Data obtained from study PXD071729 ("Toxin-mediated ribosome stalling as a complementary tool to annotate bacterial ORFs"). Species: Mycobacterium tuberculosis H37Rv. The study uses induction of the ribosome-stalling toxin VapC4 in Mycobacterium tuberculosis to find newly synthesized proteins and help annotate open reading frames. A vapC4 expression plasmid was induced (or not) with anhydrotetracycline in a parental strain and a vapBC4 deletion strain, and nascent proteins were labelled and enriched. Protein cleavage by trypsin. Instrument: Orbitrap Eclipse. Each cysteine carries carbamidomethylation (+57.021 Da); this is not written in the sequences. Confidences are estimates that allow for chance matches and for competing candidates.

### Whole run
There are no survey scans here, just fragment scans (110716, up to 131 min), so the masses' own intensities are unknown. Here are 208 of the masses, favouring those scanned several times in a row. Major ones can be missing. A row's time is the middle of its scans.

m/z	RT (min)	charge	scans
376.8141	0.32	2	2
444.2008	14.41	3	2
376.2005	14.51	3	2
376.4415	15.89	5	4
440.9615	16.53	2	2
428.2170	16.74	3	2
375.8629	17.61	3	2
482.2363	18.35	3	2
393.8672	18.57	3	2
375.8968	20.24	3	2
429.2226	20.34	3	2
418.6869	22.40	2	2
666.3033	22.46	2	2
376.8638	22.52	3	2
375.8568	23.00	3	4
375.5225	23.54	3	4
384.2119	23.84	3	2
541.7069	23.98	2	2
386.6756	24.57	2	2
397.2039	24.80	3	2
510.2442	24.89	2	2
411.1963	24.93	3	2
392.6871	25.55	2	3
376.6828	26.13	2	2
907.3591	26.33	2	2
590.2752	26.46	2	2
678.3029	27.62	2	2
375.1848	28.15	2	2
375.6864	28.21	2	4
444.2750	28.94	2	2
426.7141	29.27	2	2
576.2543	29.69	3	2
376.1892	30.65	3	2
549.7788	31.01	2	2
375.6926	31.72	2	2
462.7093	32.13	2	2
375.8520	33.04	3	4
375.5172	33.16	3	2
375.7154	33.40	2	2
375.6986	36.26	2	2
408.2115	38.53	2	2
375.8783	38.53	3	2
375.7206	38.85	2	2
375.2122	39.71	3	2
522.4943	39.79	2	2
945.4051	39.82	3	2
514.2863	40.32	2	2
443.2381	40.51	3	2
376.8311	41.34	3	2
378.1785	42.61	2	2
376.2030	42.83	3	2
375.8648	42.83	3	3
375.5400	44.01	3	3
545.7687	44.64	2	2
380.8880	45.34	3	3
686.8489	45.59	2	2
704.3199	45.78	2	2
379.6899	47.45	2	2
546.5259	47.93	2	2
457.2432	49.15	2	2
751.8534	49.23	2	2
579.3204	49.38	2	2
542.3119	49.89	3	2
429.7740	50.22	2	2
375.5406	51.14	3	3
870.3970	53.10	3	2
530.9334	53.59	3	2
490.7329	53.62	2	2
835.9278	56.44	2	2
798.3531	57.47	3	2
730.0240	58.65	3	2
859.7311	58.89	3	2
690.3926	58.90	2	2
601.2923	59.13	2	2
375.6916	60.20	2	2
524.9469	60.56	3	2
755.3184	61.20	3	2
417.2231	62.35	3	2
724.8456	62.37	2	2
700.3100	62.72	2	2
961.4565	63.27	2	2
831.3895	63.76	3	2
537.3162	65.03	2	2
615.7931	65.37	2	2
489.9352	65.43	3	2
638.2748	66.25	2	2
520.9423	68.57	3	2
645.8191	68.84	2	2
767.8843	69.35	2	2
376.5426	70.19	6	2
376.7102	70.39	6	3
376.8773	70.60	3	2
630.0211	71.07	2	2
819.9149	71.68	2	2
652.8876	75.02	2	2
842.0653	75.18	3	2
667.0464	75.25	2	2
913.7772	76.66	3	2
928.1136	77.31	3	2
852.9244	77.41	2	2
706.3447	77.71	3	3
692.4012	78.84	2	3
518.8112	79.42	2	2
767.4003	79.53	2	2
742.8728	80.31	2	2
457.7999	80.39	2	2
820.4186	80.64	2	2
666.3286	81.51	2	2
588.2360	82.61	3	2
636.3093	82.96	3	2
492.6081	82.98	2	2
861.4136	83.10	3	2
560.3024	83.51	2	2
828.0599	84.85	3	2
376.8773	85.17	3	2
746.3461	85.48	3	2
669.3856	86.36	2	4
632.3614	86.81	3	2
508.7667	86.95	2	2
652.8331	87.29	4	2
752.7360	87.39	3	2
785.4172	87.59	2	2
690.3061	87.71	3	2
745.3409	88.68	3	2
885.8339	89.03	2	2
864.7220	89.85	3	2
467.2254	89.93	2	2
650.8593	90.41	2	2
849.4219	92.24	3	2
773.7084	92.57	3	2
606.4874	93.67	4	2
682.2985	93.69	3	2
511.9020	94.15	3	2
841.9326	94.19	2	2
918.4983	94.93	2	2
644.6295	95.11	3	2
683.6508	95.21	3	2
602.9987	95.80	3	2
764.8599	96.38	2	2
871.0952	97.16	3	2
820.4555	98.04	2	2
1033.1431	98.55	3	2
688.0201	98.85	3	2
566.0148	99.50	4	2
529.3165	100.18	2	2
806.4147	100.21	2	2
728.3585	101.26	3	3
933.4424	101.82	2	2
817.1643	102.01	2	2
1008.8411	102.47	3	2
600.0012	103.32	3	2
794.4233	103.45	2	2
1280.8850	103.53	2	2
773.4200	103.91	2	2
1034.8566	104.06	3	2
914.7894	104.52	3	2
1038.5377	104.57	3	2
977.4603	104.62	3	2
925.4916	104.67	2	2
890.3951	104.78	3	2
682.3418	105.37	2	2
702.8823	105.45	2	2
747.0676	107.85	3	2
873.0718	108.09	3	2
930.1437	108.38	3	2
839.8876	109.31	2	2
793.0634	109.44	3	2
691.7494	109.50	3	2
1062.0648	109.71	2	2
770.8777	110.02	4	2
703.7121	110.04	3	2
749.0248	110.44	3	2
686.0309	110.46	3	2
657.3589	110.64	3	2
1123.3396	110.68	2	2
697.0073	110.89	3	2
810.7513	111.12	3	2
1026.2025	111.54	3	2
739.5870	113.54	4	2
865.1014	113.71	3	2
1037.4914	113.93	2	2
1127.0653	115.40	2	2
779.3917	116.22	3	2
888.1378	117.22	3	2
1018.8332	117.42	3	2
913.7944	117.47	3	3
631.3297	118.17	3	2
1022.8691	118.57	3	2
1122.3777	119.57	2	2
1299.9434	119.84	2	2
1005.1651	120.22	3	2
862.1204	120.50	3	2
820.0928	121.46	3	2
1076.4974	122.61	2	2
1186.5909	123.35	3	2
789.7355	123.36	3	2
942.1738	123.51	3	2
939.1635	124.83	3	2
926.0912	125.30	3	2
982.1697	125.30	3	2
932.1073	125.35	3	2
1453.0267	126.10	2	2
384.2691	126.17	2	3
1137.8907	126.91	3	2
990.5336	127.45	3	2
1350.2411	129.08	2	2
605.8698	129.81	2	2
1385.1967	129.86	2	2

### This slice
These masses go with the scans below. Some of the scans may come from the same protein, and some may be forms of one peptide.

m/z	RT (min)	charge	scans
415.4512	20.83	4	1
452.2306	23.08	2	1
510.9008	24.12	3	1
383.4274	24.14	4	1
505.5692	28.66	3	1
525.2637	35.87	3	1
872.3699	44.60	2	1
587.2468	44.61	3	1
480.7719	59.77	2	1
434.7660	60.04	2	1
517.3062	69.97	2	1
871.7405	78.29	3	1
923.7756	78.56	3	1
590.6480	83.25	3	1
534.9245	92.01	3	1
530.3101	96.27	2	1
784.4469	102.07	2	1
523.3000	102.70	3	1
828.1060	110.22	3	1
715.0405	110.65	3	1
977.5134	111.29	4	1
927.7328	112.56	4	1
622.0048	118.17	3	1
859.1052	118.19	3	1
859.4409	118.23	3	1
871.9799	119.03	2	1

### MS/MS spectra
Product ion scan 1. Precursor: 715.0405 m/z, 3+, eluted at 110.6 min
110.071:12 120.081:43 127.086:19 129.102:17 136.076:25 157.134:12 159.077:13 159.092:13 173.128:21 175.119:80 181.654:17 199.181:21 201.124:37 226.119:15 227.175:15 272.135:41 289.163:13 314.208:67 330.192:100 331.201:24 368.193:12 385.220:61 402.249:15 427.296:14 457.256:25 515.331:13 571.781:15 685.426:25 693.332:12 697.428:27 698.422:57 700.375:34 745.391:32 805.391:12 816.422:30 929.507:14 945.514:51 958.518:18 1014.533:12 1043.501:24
Identified fragments: 175.119: y1 +R | 745.391: y7 | 816.422: y8 +A | 929.507: y9 +I | 1043.501: b10 | 571.781: b11^2 +V | 110.071: H immonium | 120.081: F immonium
Possible identities:
  EAFGHFPTGVVAIAAEVDGVR selected as M+1 (more likely than not)

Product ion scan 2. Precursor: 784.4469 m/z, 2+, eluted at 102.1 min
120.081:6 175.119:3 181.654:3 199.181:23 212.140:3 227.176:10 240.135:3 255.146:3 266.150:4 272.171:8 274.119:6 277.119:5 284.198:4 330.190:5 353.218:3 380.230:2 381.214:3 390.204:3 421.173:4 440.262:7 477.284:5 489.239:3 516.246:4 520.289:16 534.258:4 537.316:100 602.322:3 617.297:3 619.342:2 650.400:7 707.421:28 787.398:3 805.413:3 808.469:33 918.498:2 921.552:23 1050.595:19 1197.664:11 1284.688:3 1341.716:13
Identified fragments: 175.119: y1 +R | 272.171: y2 +P | 440.262: y4 +PA | 537.316: y5 +P | 650.400: y6 +I | 707.421: y7 +G | 808.469: y8 +T | 921.552: y9 +L | 1050.595: y10 +E | 1197.664: y11 +F | 1284.688: y12 +S | 1341.716: y13 +G | 227.176: b2 +LL | 284.198: b3 +G | 918.498: b9 | 255.146: y2-NH3 | 520.289: y5-NH3 | 353.218: b4-H2O | 199.181: a2 | 266.150: internal PPA | 277.119: internal FE | 390.204: internal FEL | 421.173: internal GSFE | 120.081: F immonium
Possible identities:
  LLGSFELTGIPPAPR (almost certain)

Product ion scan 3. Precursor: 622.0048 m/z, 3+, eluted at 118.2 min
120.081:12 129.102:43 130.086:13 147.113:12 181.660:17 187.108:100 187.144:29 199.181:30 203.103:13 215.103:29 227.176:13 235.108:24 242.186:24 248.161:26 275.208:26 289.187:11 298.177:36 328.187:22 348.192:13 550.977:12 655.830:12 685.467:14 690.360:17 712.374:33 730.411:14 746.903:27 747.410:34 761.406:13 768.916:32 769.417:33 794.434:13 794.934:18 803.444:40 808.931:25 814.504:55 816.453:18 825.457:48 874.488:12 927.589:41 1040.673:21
Identified fragments: 147.113: y1 +K | 248.161: y2 +T | 655.830: y12^2 | 712.374: y13^2 +L | 768.916: y14^2 +L | 825.457: y15^2 +L | 215.103: b2 +DV | 328.187: b3 +L | 129.102: y1-H2O | 130.086: y1-NH3 | 816.453: y15-H2O^2 | 187.108: a2 | 298.177: internal VTP | 769.417: y14^2 iso1
Possible identities:
  DVLLLDVTPLSLGIETK and a calcium ion in place of two protons (+37.947 Da), position not fixed by the fragments (about even)

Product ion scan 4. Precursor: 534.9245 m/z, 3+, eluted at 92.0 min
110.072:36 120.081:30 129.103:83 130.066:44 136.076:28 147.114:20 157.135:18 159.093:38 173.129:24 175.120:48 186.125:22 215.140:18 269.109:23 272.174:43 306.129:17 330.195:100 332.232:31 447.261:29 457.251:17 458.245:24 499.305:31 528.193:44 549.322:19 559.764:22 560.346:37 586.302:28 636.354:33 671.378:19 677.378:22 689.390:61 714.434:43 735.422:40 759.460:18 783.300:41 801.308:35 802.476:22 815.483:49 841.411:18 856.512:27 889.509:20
Identified fragments: 147.114: y1 +K | 332.232: y3 +GK | 447.261: y4 +D | 560.346: y5 +I | 689.390: y6 +E | 802.476: y7 +I | 889.509: y8 +S | 269.109: b2 +HM | 528.193: b5 +GSD | 801.308: b7 +WS | 129.103: y1-H2O | 671.378: y6-H2O | 783.300: b7-H2O | 110.072: H immonium | 159.093: W immonium
Possible identities:
  HMGSDWSIEIDGKK (almost certain)
Probable second peptide in the scan: HVALQQLTGAQAVIR/3 at m/z 535.65, with 175.120: y1 | 549.322: b5 | 677.378: b6 | 714.434: y7 | 815.483: y8

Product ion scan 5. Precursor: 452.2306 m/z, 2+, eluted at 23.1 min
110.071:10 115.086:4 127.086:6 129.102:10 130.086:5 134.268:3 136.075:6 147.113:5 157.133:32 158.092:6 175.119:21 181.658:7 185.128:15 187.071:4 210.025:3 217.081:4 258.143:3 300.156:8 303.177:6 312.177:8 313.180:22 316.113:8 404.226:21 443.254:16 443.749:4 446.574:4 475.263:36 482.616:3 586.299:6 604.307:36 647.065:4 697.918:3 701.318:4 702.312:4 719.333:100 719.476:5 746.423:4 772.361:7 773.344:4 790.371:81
Identified fragments: 175.119: y1 +R | 303.177: y3 +GA | 404.226: y4 +T | 475.263: y5 +A | 604.307: y6 +E | 719.333: y7 +D | 790.371: y8 +A | 185.128: b2 +IA | 300.156: b3 +D | 158.092: y1-NH3 | 586.299: y6-H2O | 701.318: y7-H2O | 702.312: y7-NH3 | 772.361: y8-H2O | 773.344: y8-NH3 | 157.133: a2 | 187.071: internal AD | 316.113: internal ADE
Possible identities:
  IADEATGAR (almost certain)

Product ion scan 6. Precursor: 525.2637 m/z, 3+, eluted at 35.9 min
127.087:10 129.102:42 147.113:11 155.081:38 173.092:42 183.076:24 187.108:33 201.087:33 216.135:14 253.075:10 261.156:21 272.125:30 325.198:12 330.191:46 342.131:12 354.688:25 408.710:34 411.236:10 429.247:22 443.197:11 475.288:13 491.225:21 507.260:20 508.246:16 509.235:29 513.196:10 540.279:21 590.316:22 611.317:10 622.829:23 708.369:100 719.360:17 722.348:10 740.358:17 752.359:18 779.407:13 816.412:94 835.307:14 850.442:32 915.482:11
Identified fragments: 147.113: y1 +K | 261.156: y2 +N | 475.288: y4 +TL | 590.316: y5 +D | 719.360: y6 +E | 816.412: y7 +P | 408.710: y7^2 | 915.482: y8 +V | 622.829: y12^2 | 201.087: b2 +EA | 129.102: y1-H2O | 183.076: b2-H2O | 513.196: b6-H2O | 740.358: b8-H2O | 173.092: a2 | 342.131: internal PED
Possible identities:
  EAEGGSKVPEDTLNK (almost certain)
Probable second peptide in the scan: AEAAPYVSSR/2 at m/z 525.76, with 272.125: b3 | 611.317: y5 | 708.369: y6 | 779.407: y7 | 850.442: y8

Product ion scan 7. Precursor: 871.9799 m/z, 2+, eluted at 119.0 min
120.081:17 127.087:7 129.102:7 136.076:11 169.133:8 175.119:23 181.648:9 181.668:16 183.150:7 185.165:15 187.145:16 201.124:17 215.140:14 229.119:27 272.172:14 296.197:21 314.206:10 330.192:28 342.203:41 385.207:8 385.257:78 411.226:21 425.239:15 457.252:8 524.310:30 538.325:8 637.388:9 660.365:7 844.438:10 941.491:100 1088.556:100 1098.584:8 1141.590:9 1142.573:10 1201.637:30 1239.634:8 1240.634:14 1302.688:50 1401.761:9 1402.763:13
Identified fragments: 175.119: y1 +R | 385.257: y3 +PL | 844.438: y7 | 941.491: y8 +P | 1088.556: y9 +F | 1201.637: y10 +I | 1302.688: y11 +T | 1401.761: y12 +V | 229.119: b2 +ID | 342.203: b3 +I | 524.310: b5-H2O | 637.388: b6-H2O | 201.124: a2 | 314.206: a3 | 187.145: internal TI-CO | 215.140: internal TI | 120.081: F immonium | 1402.763: y12 iso1
Possible identities:
  IDIVTIFPACLDPLR (almost certain)

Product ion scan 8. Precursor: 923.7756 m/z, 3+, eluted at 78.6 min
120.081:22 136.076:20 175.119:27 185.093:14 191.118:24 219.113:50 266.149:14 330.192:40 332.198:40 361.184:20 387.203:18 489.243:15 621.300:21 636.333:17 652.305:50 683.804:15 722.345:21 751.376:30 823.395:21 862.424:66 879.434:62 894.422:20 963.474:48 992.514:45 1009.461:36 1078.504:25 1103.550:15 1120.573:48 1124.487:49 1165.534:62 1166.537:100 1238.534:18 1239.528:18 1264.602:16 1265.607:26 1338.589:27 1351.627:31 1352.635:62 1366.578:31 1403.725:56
Identified fragments: 175.119: y1 +R | 361.184: y3 +GE | 489.243: y4 +Q | 652.305: y5 +Y | 751.376: y6 +V | 879.434: y7 +Q | 992.514: y8 +I | 1120.573: y9 +Q | 1403.725: y12 +PSV | 621.300: b5 | 722.345: b6 +T | 823.395: b7 +T | 894.422: b8 +A | 1009.461: b9 +D | 1124.487: b10 +D | 1238.534: b11 +N | 1366.578: b12 +Q | 683.804: b12^2 | 1103.550: y9-NH3 | 1338.589: a12 | 185.093: internal PS | 120.081: F immonium | 136.076: Y immonium | 1239.528: b11 iso1
Possible identities:
  RSETFTTADDNQPSVQIQVYQGER (almost certain)
Probable second peptide in the scan: FALYSVSDTPETTTASR/2 at m/z 923.45, with 219.113: b2 | 332.198: b3 | 636.333: y6 | 862.424: y8 | 963.474: y9 | 1078.504: y10 | 1165.534: y11 | 1264.602: y12 | 1351.627: y13

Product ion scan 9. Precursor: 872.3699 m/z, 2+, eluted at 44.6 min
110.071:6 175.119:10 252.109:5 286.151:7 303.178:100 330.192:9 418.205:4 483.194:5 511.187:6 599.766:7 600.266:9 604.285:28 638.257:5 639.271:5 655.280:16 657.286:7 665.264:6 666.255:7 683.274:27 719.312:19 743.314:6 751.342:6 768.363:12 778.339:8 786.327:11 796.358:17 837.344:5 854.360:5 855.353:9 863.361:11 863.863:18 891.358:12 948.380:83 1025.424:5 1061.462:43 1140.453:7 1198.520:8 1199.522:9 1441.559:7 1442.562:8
Identified fragments: 175.119: y1 +R | 303.178: y2 +Q | 418.205: y3 +D | 604.285: y4 +W | 719.312: y5 +D | 891.358: y7 +GD | 948.380: y8 +G | 1061.462: y9 +L | 1198.520: y10 +H | 599.766: y10^2 | 786.327: y14^2 | 683.274: b7 | 796.358: b8 +L | 1025.424: b11 +GGD | 1140.453: b12 +D | 1441.559: b14 +WD | 286.151: y2-NH3 | 665.264: b7-H2O | 778.339: b8-H2O | 655.280: a7 | 768.363: a8 | 863.361: parent-H2O^2 | 863.863: parent-NH3^2 | 252.109: internal NH | 110.071: H immonium | 600.266: y10^2 iso1 | 1199.522: y10 iso1 | 1442.562: b14 iso1
Possible identities:
  ATSGDNHLGGDDWDQR (almost certain)

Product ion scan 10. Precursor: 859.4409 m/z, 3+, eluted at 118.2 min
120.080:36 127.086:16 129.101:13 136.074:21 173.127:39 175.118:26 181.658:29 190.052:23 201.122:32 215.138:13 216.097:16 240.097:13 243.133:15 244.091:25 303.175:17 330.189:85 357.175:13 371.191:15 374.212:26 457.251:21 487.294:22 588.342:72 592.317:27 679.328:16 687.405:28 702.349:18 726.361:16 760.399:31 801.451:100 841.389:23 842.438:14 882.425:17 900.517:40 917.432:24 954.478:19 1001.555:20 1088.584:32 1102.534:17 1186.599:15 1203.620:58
Identified fragments: 175.118: y1 +R | 303.175: y3 +GA | 374.212: y4 +A | 487.294: y5 +L | 588.342: y6 +T | 687.405: y7 +V | 801.451: y8 +N | 900.517: y9 +V | 1203.620: y12 +DST | 201.122: b2 +SI | 702.349: b6 | 917.432: b9 +SGA | 1186.599: y12-NH3 | 173.127: a2 | 215.138: internal TL | 216.097: internal SGA | 243.133: internal IE | 244.091: internal DQ | 357.175: internal DQL | 371.191: internal IEQ
Possible identities:
  SIIEQMSGAVDQLDSTVNVTLAGAR selected as M+1 (almost certain)

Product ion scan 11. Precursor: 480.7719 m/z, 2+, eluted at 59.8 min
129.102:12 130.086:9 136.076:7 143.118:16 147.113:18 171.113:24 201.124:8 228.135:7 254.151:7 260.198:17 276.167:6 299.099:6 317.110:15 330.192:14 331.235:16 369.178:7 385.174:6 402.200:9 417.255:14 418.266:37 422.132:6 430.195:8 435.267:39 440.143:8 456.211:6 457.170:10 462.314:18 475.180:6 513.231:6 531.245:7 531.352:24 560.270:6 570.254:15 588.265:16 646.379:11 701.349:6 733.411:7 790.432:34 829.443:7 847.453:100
Identified fragments: 147.113: y1 +K | 260.198: y2 +I | 331.235: y3 +A | 418.266: y4 +S | 531.352: y5 +I | 646.379: y6 +D | 733.411: y7 +S | 790.432: y8 +G | 847.453: y9 +G | 171.113: b2 +LG | 228.135: b3 +G | 430.195: b5 +SD | 701.349: b8 +ISA | 129.102: y1-H2O | 130.086: y1-NH3 | 829.443: y9-H2O | 143.118: a2 | 402.200: a5 | 201.124: internal IS | 317.110: internal GGSD
Possible identities:
  LGGSDISAIK (almost certain)

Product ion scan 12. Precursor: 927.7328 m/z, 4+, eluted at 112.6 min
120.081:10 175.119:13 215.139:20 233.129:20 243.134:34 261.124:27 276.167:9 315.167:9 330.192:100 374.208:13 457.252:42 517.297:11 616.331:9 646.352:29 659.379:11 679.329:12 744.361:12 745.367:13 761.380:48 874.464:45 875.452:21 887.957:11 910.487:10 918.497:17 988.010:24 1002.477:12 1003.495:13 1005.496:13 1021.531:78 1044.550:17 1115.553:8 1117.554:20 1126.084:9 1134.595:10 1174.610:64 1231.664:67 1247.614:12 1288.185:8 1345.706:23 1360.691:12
Identified fragments: 175.119: y1 +R | 276.167: y2 +T | 646.352: y5 +EQL | 761.380: y6 +D | 874.464: y7 +L | 1021.531: y8 +F | 1231.664: y10 +PL | 616.331: y10^2 | 1345.706: y11 +N | 887.957: y15^2 | 988.010: y17^2 +TV | 1044.550: y18^2 +I | 1126.084: y19^2 +Y | 1174.610: y20^2 +P | 1288.185: y22^2 +NL | 243.134: b2 +IE | 745.367: b7 | 1247.614: b12 | 1360.691: b13 +L | 315.167: y5-NH3^2 | 744.361: y6-NH3 | 1002.477: b10-H2O | 1115.553: b11-H2O | 215.139: a2 | 233.129: internal PY-CO | 261.124: internal PY | 374.208: internal LPY | 120.081: F immonium
Possible identities:
  IELSSSQSTSINLPYITVDADKNPLFLDEQLTR (almost certain)

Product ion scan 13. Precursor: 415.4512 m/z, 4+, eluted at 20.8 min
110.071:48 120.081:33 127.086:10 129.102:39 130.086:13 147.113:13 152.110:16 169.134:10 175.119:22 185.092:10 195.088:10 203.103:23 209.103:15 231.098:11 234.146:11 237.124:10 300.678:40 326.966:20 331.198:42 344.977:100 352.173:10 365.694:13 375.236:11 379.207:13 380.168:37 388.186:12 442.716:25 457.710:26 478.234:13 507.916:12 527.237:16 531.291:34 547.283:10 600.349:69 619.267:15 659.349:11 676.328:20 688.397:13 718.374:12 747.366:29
Identified fragments: 147.113: y1 +K | 152.110: y2^2 +R | 547.283: y4 +ED | 676.328: y5 +E | 747.366: y6 +A | 442.716: y7^2 +H | 478.234: y8^2 +A | 388.186: b7^2 | 129.102: y1-H2O | 130.086: y1-NH3 | 110.071: H immonium
Possible identities:
  M(ox)IKDAEAHAEEDRK (almost certain)

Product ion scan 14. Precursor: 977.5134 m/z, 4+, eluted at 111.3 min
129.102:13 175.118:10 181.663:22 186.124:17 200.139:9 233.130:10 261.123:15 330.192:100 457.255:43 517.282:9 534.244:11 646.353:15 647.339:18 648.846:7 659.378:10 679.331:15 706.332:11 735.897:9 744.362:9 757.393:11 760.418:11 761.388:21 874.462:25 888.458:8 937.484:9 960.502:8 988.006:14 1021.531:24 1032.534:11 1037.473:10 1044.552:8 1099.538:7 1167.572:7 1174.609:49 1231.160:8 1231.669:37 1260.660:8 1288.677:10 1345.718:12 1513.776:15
Compared with scan 12, the neutral mass is about 199.12 Da heavier. The peaks in common include that scan's y6, y7, y8, y10, y11, y17^2, y18^2 and y20^2.
Identified fragments: 175.118: y1 +R | 646.353: y5 | 761.388: y6 +D | 874.462: y7 +L | 1021.531: y8 +F | 1231.669: y10 +PL | 1345.718: y11 +N | 937.484: y16^2 | 988.006: y17^2 +T | 1044.552: y18^2 +I | 1174.609: y20^2 +PY | 1231.160: y21^2 +L | 200.139: b2 +AK | 186.124: y3-H2O^2 | 233.130: internal PY-CO | 261.123: internal PY
Possible identities:
  AKIELSSSQSTSINLPYITVDADKNPLFLDEQLTR (highly likely)

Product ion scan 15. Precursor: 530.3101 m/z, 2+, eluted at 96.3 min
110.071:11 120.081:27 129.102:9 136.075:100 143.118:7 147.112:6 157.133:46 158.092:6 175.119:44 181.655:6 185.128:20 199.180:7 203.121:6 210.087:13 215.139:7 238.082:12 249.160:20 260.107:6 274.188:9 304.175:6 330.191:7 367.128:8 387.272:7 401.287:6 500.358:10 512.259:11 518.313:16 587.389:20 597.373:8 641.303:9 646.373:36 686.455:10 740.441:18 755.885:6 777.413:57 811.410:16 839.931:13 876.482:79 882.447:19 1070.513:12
Identified fragments: no ion series assigned
Possible identities: no peptide assigned
Part of the spectrum fits: AIVMQMLVR/2 at m/z 530.80, with 175.119: y1 | 185.128: b2 | 274.188: y2 | 387.272: y3 | 518.313: y4 | 646.373: y5 | 777.413: y6 | 876.482: y7

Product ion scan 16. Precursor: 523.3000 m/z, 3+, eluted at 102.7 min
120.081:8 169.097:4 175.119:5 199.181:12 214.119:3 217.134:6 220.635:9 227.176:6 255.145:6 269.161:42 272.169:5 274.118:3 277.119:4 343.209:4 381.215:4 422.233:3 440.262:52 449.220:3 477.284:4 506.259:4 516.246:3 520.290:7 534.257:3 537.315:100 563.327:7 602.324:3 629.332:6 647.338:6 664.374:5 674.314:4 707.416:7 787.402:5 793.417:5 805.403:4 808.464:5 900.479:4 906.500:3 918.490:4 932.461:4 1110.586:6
Same neutral mass as scan 2, at another charge. Recurring here: scan 2's b2, b9, y1, y2, y4, y5, y7 and y8.
Identified fragments: 175.119: y1 +R | 272.169: y2 +P | 343.209: y3 +A | 440.262: y4 +P | 220.635: y4^2 | 537.315: y5 +P | 269.161: y5^2 | 707.416: y7 +GI | 808.464: y8 +T | 227.176: b2 +LL | 647.338: b6 | 918.490: b9 +LTG | 255.145: y2-NH3 | 520.290: y5-NH3 | 629.332: b6-H2O | 900.479: b9-H2O | 199.181: a2 | 169.097: internal PA | 277.119: internal FE | 120.081: F immonium
Possible identities:
  LLGSFELTGIPPAPR (almost certain)
Probable second peptide in the scan: VNPFGFIETPYRK/3 at m/z 523.28, with 214.119: b2 | 563.327: y4 | 664.374: y5 | 793.417: y6 | 906.500: y7

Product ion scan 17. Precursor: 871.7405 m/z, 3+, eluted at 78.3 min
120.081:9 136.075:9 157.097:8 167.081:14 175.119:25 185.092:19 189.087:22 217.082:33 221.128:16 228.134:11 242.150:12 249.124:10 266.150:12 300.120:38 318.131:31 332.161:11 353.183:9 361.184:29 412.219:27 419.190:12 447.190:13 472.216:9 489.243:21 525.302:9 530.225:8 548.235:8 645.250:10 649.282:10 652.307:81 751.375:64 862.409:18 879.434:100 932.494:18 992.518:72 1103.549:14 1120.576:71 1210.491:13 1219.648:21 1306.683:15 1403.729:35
Relative to scan 8, this peptide measures about 156.11 Da lighter. The peaks in common include that scan's y3, y4, y5, y6, y7, y8, y9 and y12. Moved by the same mass: scan 8's b12 to 1210.491 (b11 here).
Identified fragments: 175.119: y1 +R | 361.184: y3 +GE | 489.243: y4 +Q | 652.307: y5 +Y | 751.375: y6 +V | 879.434: y7 +Q | 992.518: y8 +I | 1120.576: y9 +Q | 1219.648: y10 +V | 1306.683: y11 +S | 1403.729: y12 +P | 217.082: b2 +SE | 318.131: b3 +T | 1210.491: b11 | 472.216: y4-NH3 | 862.409: y7-NH3 | 1103.549: y9-NH3 | 300.120: b3-H2O | 447.190: b4-H2O | 548.235: b5-H2O | 649.282: b6-H2O | 189.087: a2 | 157.097: internal PS-CO | 167.081: internal PS-H2O | 185.092: internal PS | 221.128: internal TF-CO | 228.134: internal VQ | 242.150: internal QI | 249.124: internal TF | 412.219: internal QPSV | 525.302: internal PSVQI | 120.081: F immonium | 136.075: Y immonium
Possible identities:
  SETFTTADDNQPSVQIQVYQGER (almost certain)

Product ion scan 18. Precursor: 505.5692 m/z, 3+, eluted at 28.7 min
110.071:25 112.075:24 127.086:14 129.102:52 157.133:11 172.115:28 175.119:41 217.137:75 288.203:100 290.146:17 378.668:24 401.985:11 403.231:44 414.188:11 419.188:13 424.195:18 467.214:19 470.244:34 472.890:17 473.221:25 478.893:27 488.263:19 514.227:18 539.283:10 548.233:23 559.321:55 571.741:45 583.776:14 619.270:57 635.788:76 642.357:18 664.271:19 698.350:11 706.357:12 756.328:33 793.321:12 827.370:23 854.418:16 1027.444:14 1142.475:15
Identified fragments: 175.119: y1 +R | 290.146: y2 +D | 419.188: y3 +E | 548.233: y4 +E | 619.270: y5 +A | 756.328: y6 +H | 378.668: y6^2 | 827.370: y7 +A | 414.188: y7^2 | 1027.444: y9 +AE | 514.227: y9^2 | 1142.475: y10 +D | 571.741: y10^2 | 635.788: y11^2 +K | 424.195: y11^3 | 470.244: b4-H2O | 217.137: a2 | 110.071: H immonium
Possible identities:
  MIKDAEAHAEEDR (almost certain)

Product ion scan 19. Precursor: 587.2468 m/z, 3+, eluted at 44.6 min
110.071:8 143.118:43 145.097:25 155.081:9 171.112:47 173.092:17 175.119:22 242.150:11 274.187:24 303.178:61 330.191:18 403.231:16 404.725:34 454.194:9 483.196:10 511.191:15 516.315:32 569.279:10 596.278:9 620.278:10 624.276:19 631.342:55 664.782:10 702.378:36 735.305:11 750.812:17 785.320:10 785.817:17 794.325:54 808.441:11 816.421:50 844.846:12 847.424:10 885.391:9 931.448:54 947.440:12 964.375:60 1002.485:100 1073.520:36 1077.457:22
Relative to scan 9, the neutral mass is about 15.99 Da heavier. The peaks in common include that scan's y1 and y2. Shifted by that mass, divided by the ion's charge: scan 9's y4 to 620.278, y5 to 735.305, y8 to 964.375, y9 to 1077.457, y14^2 to 794.325.
Identified fragments: 175.119: y1 +R | 303.178: y2 +Q | 620.278: y4 +W(ox)D | 735.305: y5 +D | 964.375: y8 +GGD | 1077.457: y9 +L | 664.782: y11^2 +NH | 750.812: y13^2 +GD | 794.325: y14^2 +S | 844.846: y15^2 +T | 173.092: b2 +AT | 785.320: y14-H2O^2 | 785.817: y14-NH3^2 | 155.081: b2-H2O | 145.097: a2 | 110.071: H immonium
Possible identities:
  ATSGDNHLGGDDW(ox)DQR (more likely than not)

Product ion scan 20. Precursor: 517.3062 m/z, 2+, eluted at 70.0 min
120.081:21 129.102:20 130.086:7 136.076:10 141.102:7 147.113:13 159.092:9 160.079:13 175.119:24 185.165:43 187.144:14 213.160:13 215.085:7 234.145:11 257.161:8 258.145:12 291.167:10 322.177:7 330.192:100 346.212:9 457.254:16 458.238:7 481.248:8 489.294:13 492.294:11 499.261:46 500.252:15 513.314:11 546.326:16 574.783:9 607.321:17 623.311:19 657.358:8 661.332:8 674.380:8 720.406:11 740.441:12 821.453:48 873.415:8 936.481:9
Identified fragments: 147.113: y1 +K | 346.212: y3 +AQ | 546.326: y5 +SL | 674.380: y6 +Q | 821.453: y7 +F | 213.160: b2 +LV | 129.102: y1-H2O | 130.086: y1-NH3 | 257.161: y2-H2O | 258.145: y2-NH3 | 657.358: y6-NH3 | 185.165: a2 | 120.081: F immonium
Possible identities:
  LVFQSLAQK (almost certain)

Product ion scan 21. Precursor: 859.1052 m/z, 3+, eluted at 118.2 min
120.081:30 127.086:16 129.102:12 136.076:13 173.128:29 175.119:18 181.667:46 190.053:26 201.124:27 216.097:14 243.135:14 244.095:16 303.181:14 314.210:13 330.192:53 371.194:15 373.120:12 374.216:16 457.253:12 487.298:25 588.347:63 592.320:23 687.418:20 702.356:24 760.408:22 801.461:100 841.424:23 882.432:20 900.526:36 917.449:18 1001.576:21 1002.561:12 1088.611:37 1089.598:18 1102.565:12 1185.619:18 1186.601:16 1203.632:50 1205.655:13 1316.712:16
Identified fragments: 175.119: y1 +R | 303.181: y3 +GA | 374.216: y4 +A | 487.298: y5 +L | 588.347: y6 +T | 687.418: y7 +V | 801.461: y8 +N | 900.526: y9 +V | 1001.576: y10 +T | 1088.611: y11 +S | 1203.632: y12 +D | 1316.712: y13 +L | 201.124: b2 +SI | 314.210: b3 +I | 702.356: b6 +EQM | 917.449: b9 +SGA | 1185.619: y12-H2O | 1186.601: y12-NH3 | 173.128: a2 | 216.097: internal SGA | 243.135: internal IE | 244.095: internal DQ | 371.194: internal IEQ
Possible identities:
  SIIEQMSGAVDQLDSTVNVTLAGAR (almost certain)

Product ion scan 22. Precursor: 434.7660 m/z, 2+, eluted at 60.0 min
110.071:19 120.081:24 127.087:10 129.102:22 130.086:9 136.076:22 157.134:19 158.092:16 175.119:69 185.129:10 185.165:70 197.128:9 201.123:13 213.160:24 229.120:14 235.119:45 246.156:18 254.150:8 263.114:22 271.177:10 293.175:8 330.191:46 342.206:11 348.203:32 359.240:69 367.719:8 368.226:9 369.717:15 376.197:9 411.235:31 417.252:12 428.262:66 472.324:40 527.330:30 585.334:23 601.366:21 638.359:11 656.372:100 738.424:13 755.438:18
Identified fragments: 175.119: y1 +R | 428.262: y4 +PGV | 527.330: y5 +V | 656.372: y6 +E | 755.438: y7 +V | 213.160: b2 +LV | 342.206: b3 +E | 158.092: y1-NH3 | 411.235: y4-NH3 | 638.359: y6-H2O | 185.165: a2 | 197.128: internal VP | 201.123: internal VE-CO | 229.120: internal VE | 254.150: internal VPG
Possible identities:
  LVEVPGVR (almost certain)

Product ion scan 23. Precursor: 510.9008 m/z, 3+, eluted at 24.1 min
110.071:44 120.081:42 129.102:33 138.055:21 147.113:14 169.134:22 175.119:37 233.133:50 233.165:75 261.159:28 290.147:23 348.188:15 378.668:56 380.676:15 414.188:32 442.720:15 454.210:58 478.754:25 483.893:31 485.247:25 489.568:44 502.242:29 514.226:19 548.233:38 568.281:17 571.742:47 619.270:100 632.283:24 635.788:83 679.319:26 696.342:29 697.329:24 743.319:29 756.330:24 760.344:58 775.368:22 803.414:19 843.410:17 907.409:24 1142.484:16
Against scan 18, this peptide measures about 15.99 Da heavier. The peaks in common include that scan's y5, y6, y6^2, y7^2, y9^2, y10, y10^2 and y11^2.
Identified fragments: 175.119: y1 +R | 290.147: y2 +D | 548.233: y4 +EE | 619.270: y5 +A | 756.330: y6 +H | 378.668: y6^2 | 414.188: y7^2 +A | 514.226: y9^2 +AE | 1142.484: y10 +D | 571.742: y10^2 | 635.788: y11^2 +K | 775.368: b7 | 233.133: a2 | 489.568: parent-CH4SO^3 | 110.071: H immonium
Possible identities:
  M(ox)IKDAEAHAEEDR (almost certain)
Probable second peptide in the scan: LFQM(ox)HSNK/2 at m/z 510.75, with 147.113: y1 | 261.159: b2 | 348.188: y3 | 485.247: y4 | 632.283: y5 | 760.344: b6 | 907.409: y7

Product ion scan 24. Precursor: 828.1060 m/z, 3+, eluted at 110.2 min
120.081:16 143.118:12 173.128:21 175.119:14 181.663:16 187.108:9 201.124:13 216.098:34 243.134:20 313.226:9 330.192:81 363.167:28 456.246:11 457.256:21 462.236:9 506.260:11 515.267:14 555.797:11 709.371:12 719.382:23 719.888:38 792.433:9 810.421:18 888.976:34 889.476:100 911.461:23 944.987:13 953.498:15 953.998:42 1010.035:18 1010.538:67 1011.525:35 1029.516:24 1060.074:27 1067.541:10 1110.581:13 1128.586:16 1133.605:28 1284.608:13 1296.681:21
Identified fragments: 456.246: b5 | 1029.516: b11 | 1128.586: b12 +V | 810.421: b9-H2O | 1011.525: b11-H2O | 1110.581: b12-H2O | 1296.681: b14-H2O | 143.118: a2
Possible identities:
  AVGIDLGTTNSVVSVLEGGDPVVVAN (about even)

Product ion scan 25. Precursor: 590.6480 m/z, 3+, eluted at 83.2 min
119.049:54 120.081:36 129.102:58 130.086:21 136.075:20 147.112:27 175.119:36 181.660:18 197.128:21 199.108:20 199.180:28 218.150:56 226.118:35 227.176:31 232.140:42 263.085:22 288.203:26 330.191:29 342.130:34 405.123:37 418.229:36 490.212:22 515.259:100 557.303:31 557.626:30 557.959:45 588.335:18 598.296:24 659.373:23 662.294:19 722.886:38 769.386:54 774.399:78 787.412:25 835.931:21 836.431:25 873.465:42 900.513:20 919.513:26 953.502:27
Identified fragments: 147.112: y1 +K | 218.150: y2 +A | 418.229: y4 +AE | 588.335: y6 +AV | 659.373: y7 +A | 330.191: y7^2 | 774.399: y8 +D | 873.465: y9 +V | 722.886: y14^2 | 787.412: y15^2 +E | 835.931: y16^2 +P | 557.626: y16^3 | 197.128: b2 +VP | 129.102: y1-H2O | 130.086: y1-NH3 | 342.130: internal PED | 557.959: y16^3 iso1 | 836.431: y16^2 iso1
Possible identities:
  VPEDTLNKVDAAVAEAK (almost certain)

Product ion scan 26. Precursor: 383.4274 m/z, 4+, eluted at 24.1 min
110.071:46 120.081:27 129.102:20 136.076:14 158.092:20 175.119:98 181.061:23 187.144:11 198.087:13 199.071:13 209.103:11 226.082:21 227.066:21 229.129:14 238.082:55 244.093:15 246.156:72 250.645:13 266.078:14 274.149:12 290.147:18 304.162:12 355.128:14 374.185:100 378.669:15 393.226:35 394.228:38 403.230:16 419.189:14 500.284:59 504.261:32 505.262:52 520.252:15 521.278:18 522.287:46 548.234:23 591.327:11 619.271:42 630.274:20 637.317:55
The same neutral mass as scan 23, at another charge and at about the same time. Recurring here: that scan's y1, y2, y4, y5 and y6^2.
Identified fragments: 175.119: y1 +R | 290.147: y2 +D | 419.189: y3 +E | 548.234: y4 +E | 619.271: y5 +A | 378.669: y6^2 +H | 158.092: y1-NH3 | 110.071: H immonium
Possible identities:
  M(ox)IKDAEAHAEEDR (almost certain)

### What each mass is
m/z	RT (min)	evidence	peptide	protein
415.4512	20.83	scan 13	M(ox)IKDAEAHAEEDRK	dnaK
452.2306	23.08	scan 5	IADEATGAR	mmpL7
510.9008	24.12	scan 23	M(ox)IKDAEAHAEEDR	dnaK
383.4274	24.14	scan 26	M(ox)IKDAEAHAEEDR	dnaK
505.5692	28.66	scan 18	MIKDAEAHAEEDR	dnaK
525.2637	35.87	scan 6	EAEGGSKVPEDTLNK	dnaK
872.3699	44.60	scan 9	ATSGDNHLGGDDWDQR	dnaK
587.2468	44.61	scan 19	ATSGDNHLGGDDW(ox)DQR (uncertain)	dnaK, if the peptide is right
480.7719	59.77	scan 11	LGGSDISAIK	dnaK
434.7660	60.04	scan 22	LVEVPGVR	mmpL7
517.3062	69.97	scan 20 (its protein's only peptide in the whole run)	LVFQSLAQK	cas6 (rests on one peptide)
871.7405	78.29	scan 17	SETFTTADDNQPSVQIQVYQGER	dnaK
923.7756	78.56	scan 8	RSETFTTADDNQPSVQIQVYQGER	dnaK
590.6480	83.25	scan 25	VPEDTLNKVDAAVAEAK	dnaK
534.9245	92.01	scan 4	HMGSDWSIEIDGKK	dnaK
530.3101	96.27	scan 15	unknown	-
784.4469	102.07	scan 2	LLGSFELTGIPPAPR	dnaK
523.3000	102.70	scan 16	LLGSFELTGIPPAPR	dnaK
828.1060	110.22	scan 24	AVGIDLGTTNSVVSVLEGGDPVVVAN (uncertain)	dnaK, if the peptide is right
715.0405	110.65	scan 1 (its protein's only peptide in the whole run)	EAFGHFPTGVVAIAAEVDGVR selected as M+1 (uncertain)	Possible oxidoreductase (O53667), if the peptide is right (rests on one peptide)
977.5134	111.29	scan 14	AKIELSSSQSTSINLPYITVDADKNPLFLDEQLTR	dnaK
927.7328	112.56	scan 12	IELSSSQSTSINLPYITVDADKNPLFLDEQLTR	dnaK
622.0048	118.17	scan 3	DVLLLDVTPLSLGIETK, carrying a calcium ion in place of two protons (+37.947 Da) at an undetermined site (only a guess)	dnaK, if the peptide is right
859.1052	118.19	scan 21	SIIEQMSGAVDQLDSTVNVTLAGAR	mmpL7
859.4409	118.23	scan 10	SIIEQMSGAVDQLDSTVNVTLAGAR selected as M+1	mmpL7
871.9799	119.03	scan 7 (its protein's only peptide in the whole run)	IDIVTIFPACLDPLR	trmD (rests on one peptide)

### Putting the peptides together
- Scans 2, 4, 6, 8, 9, 11, 12, 13, 14, 16, 17, 18, 23, 25 and 26: 12 peptides of Chaperone protein DnaK (dnaK, P9WMJ9). These scans cover residues 72-85, 192-207, 241-275, 396-419, 427-441, 489-502, 529-552 and 555-564 of its 625 residues. Scans 3, 19 and 24 may belong here too.
- Scans 5, 10, 21 and 22: 3 peptides of Phthiocerol dimycocerosate exporter MmpL7 (mmpL7, P9WJU7). These scans cover residues 459-466, 514-538 and 847-855 of its 920 residues.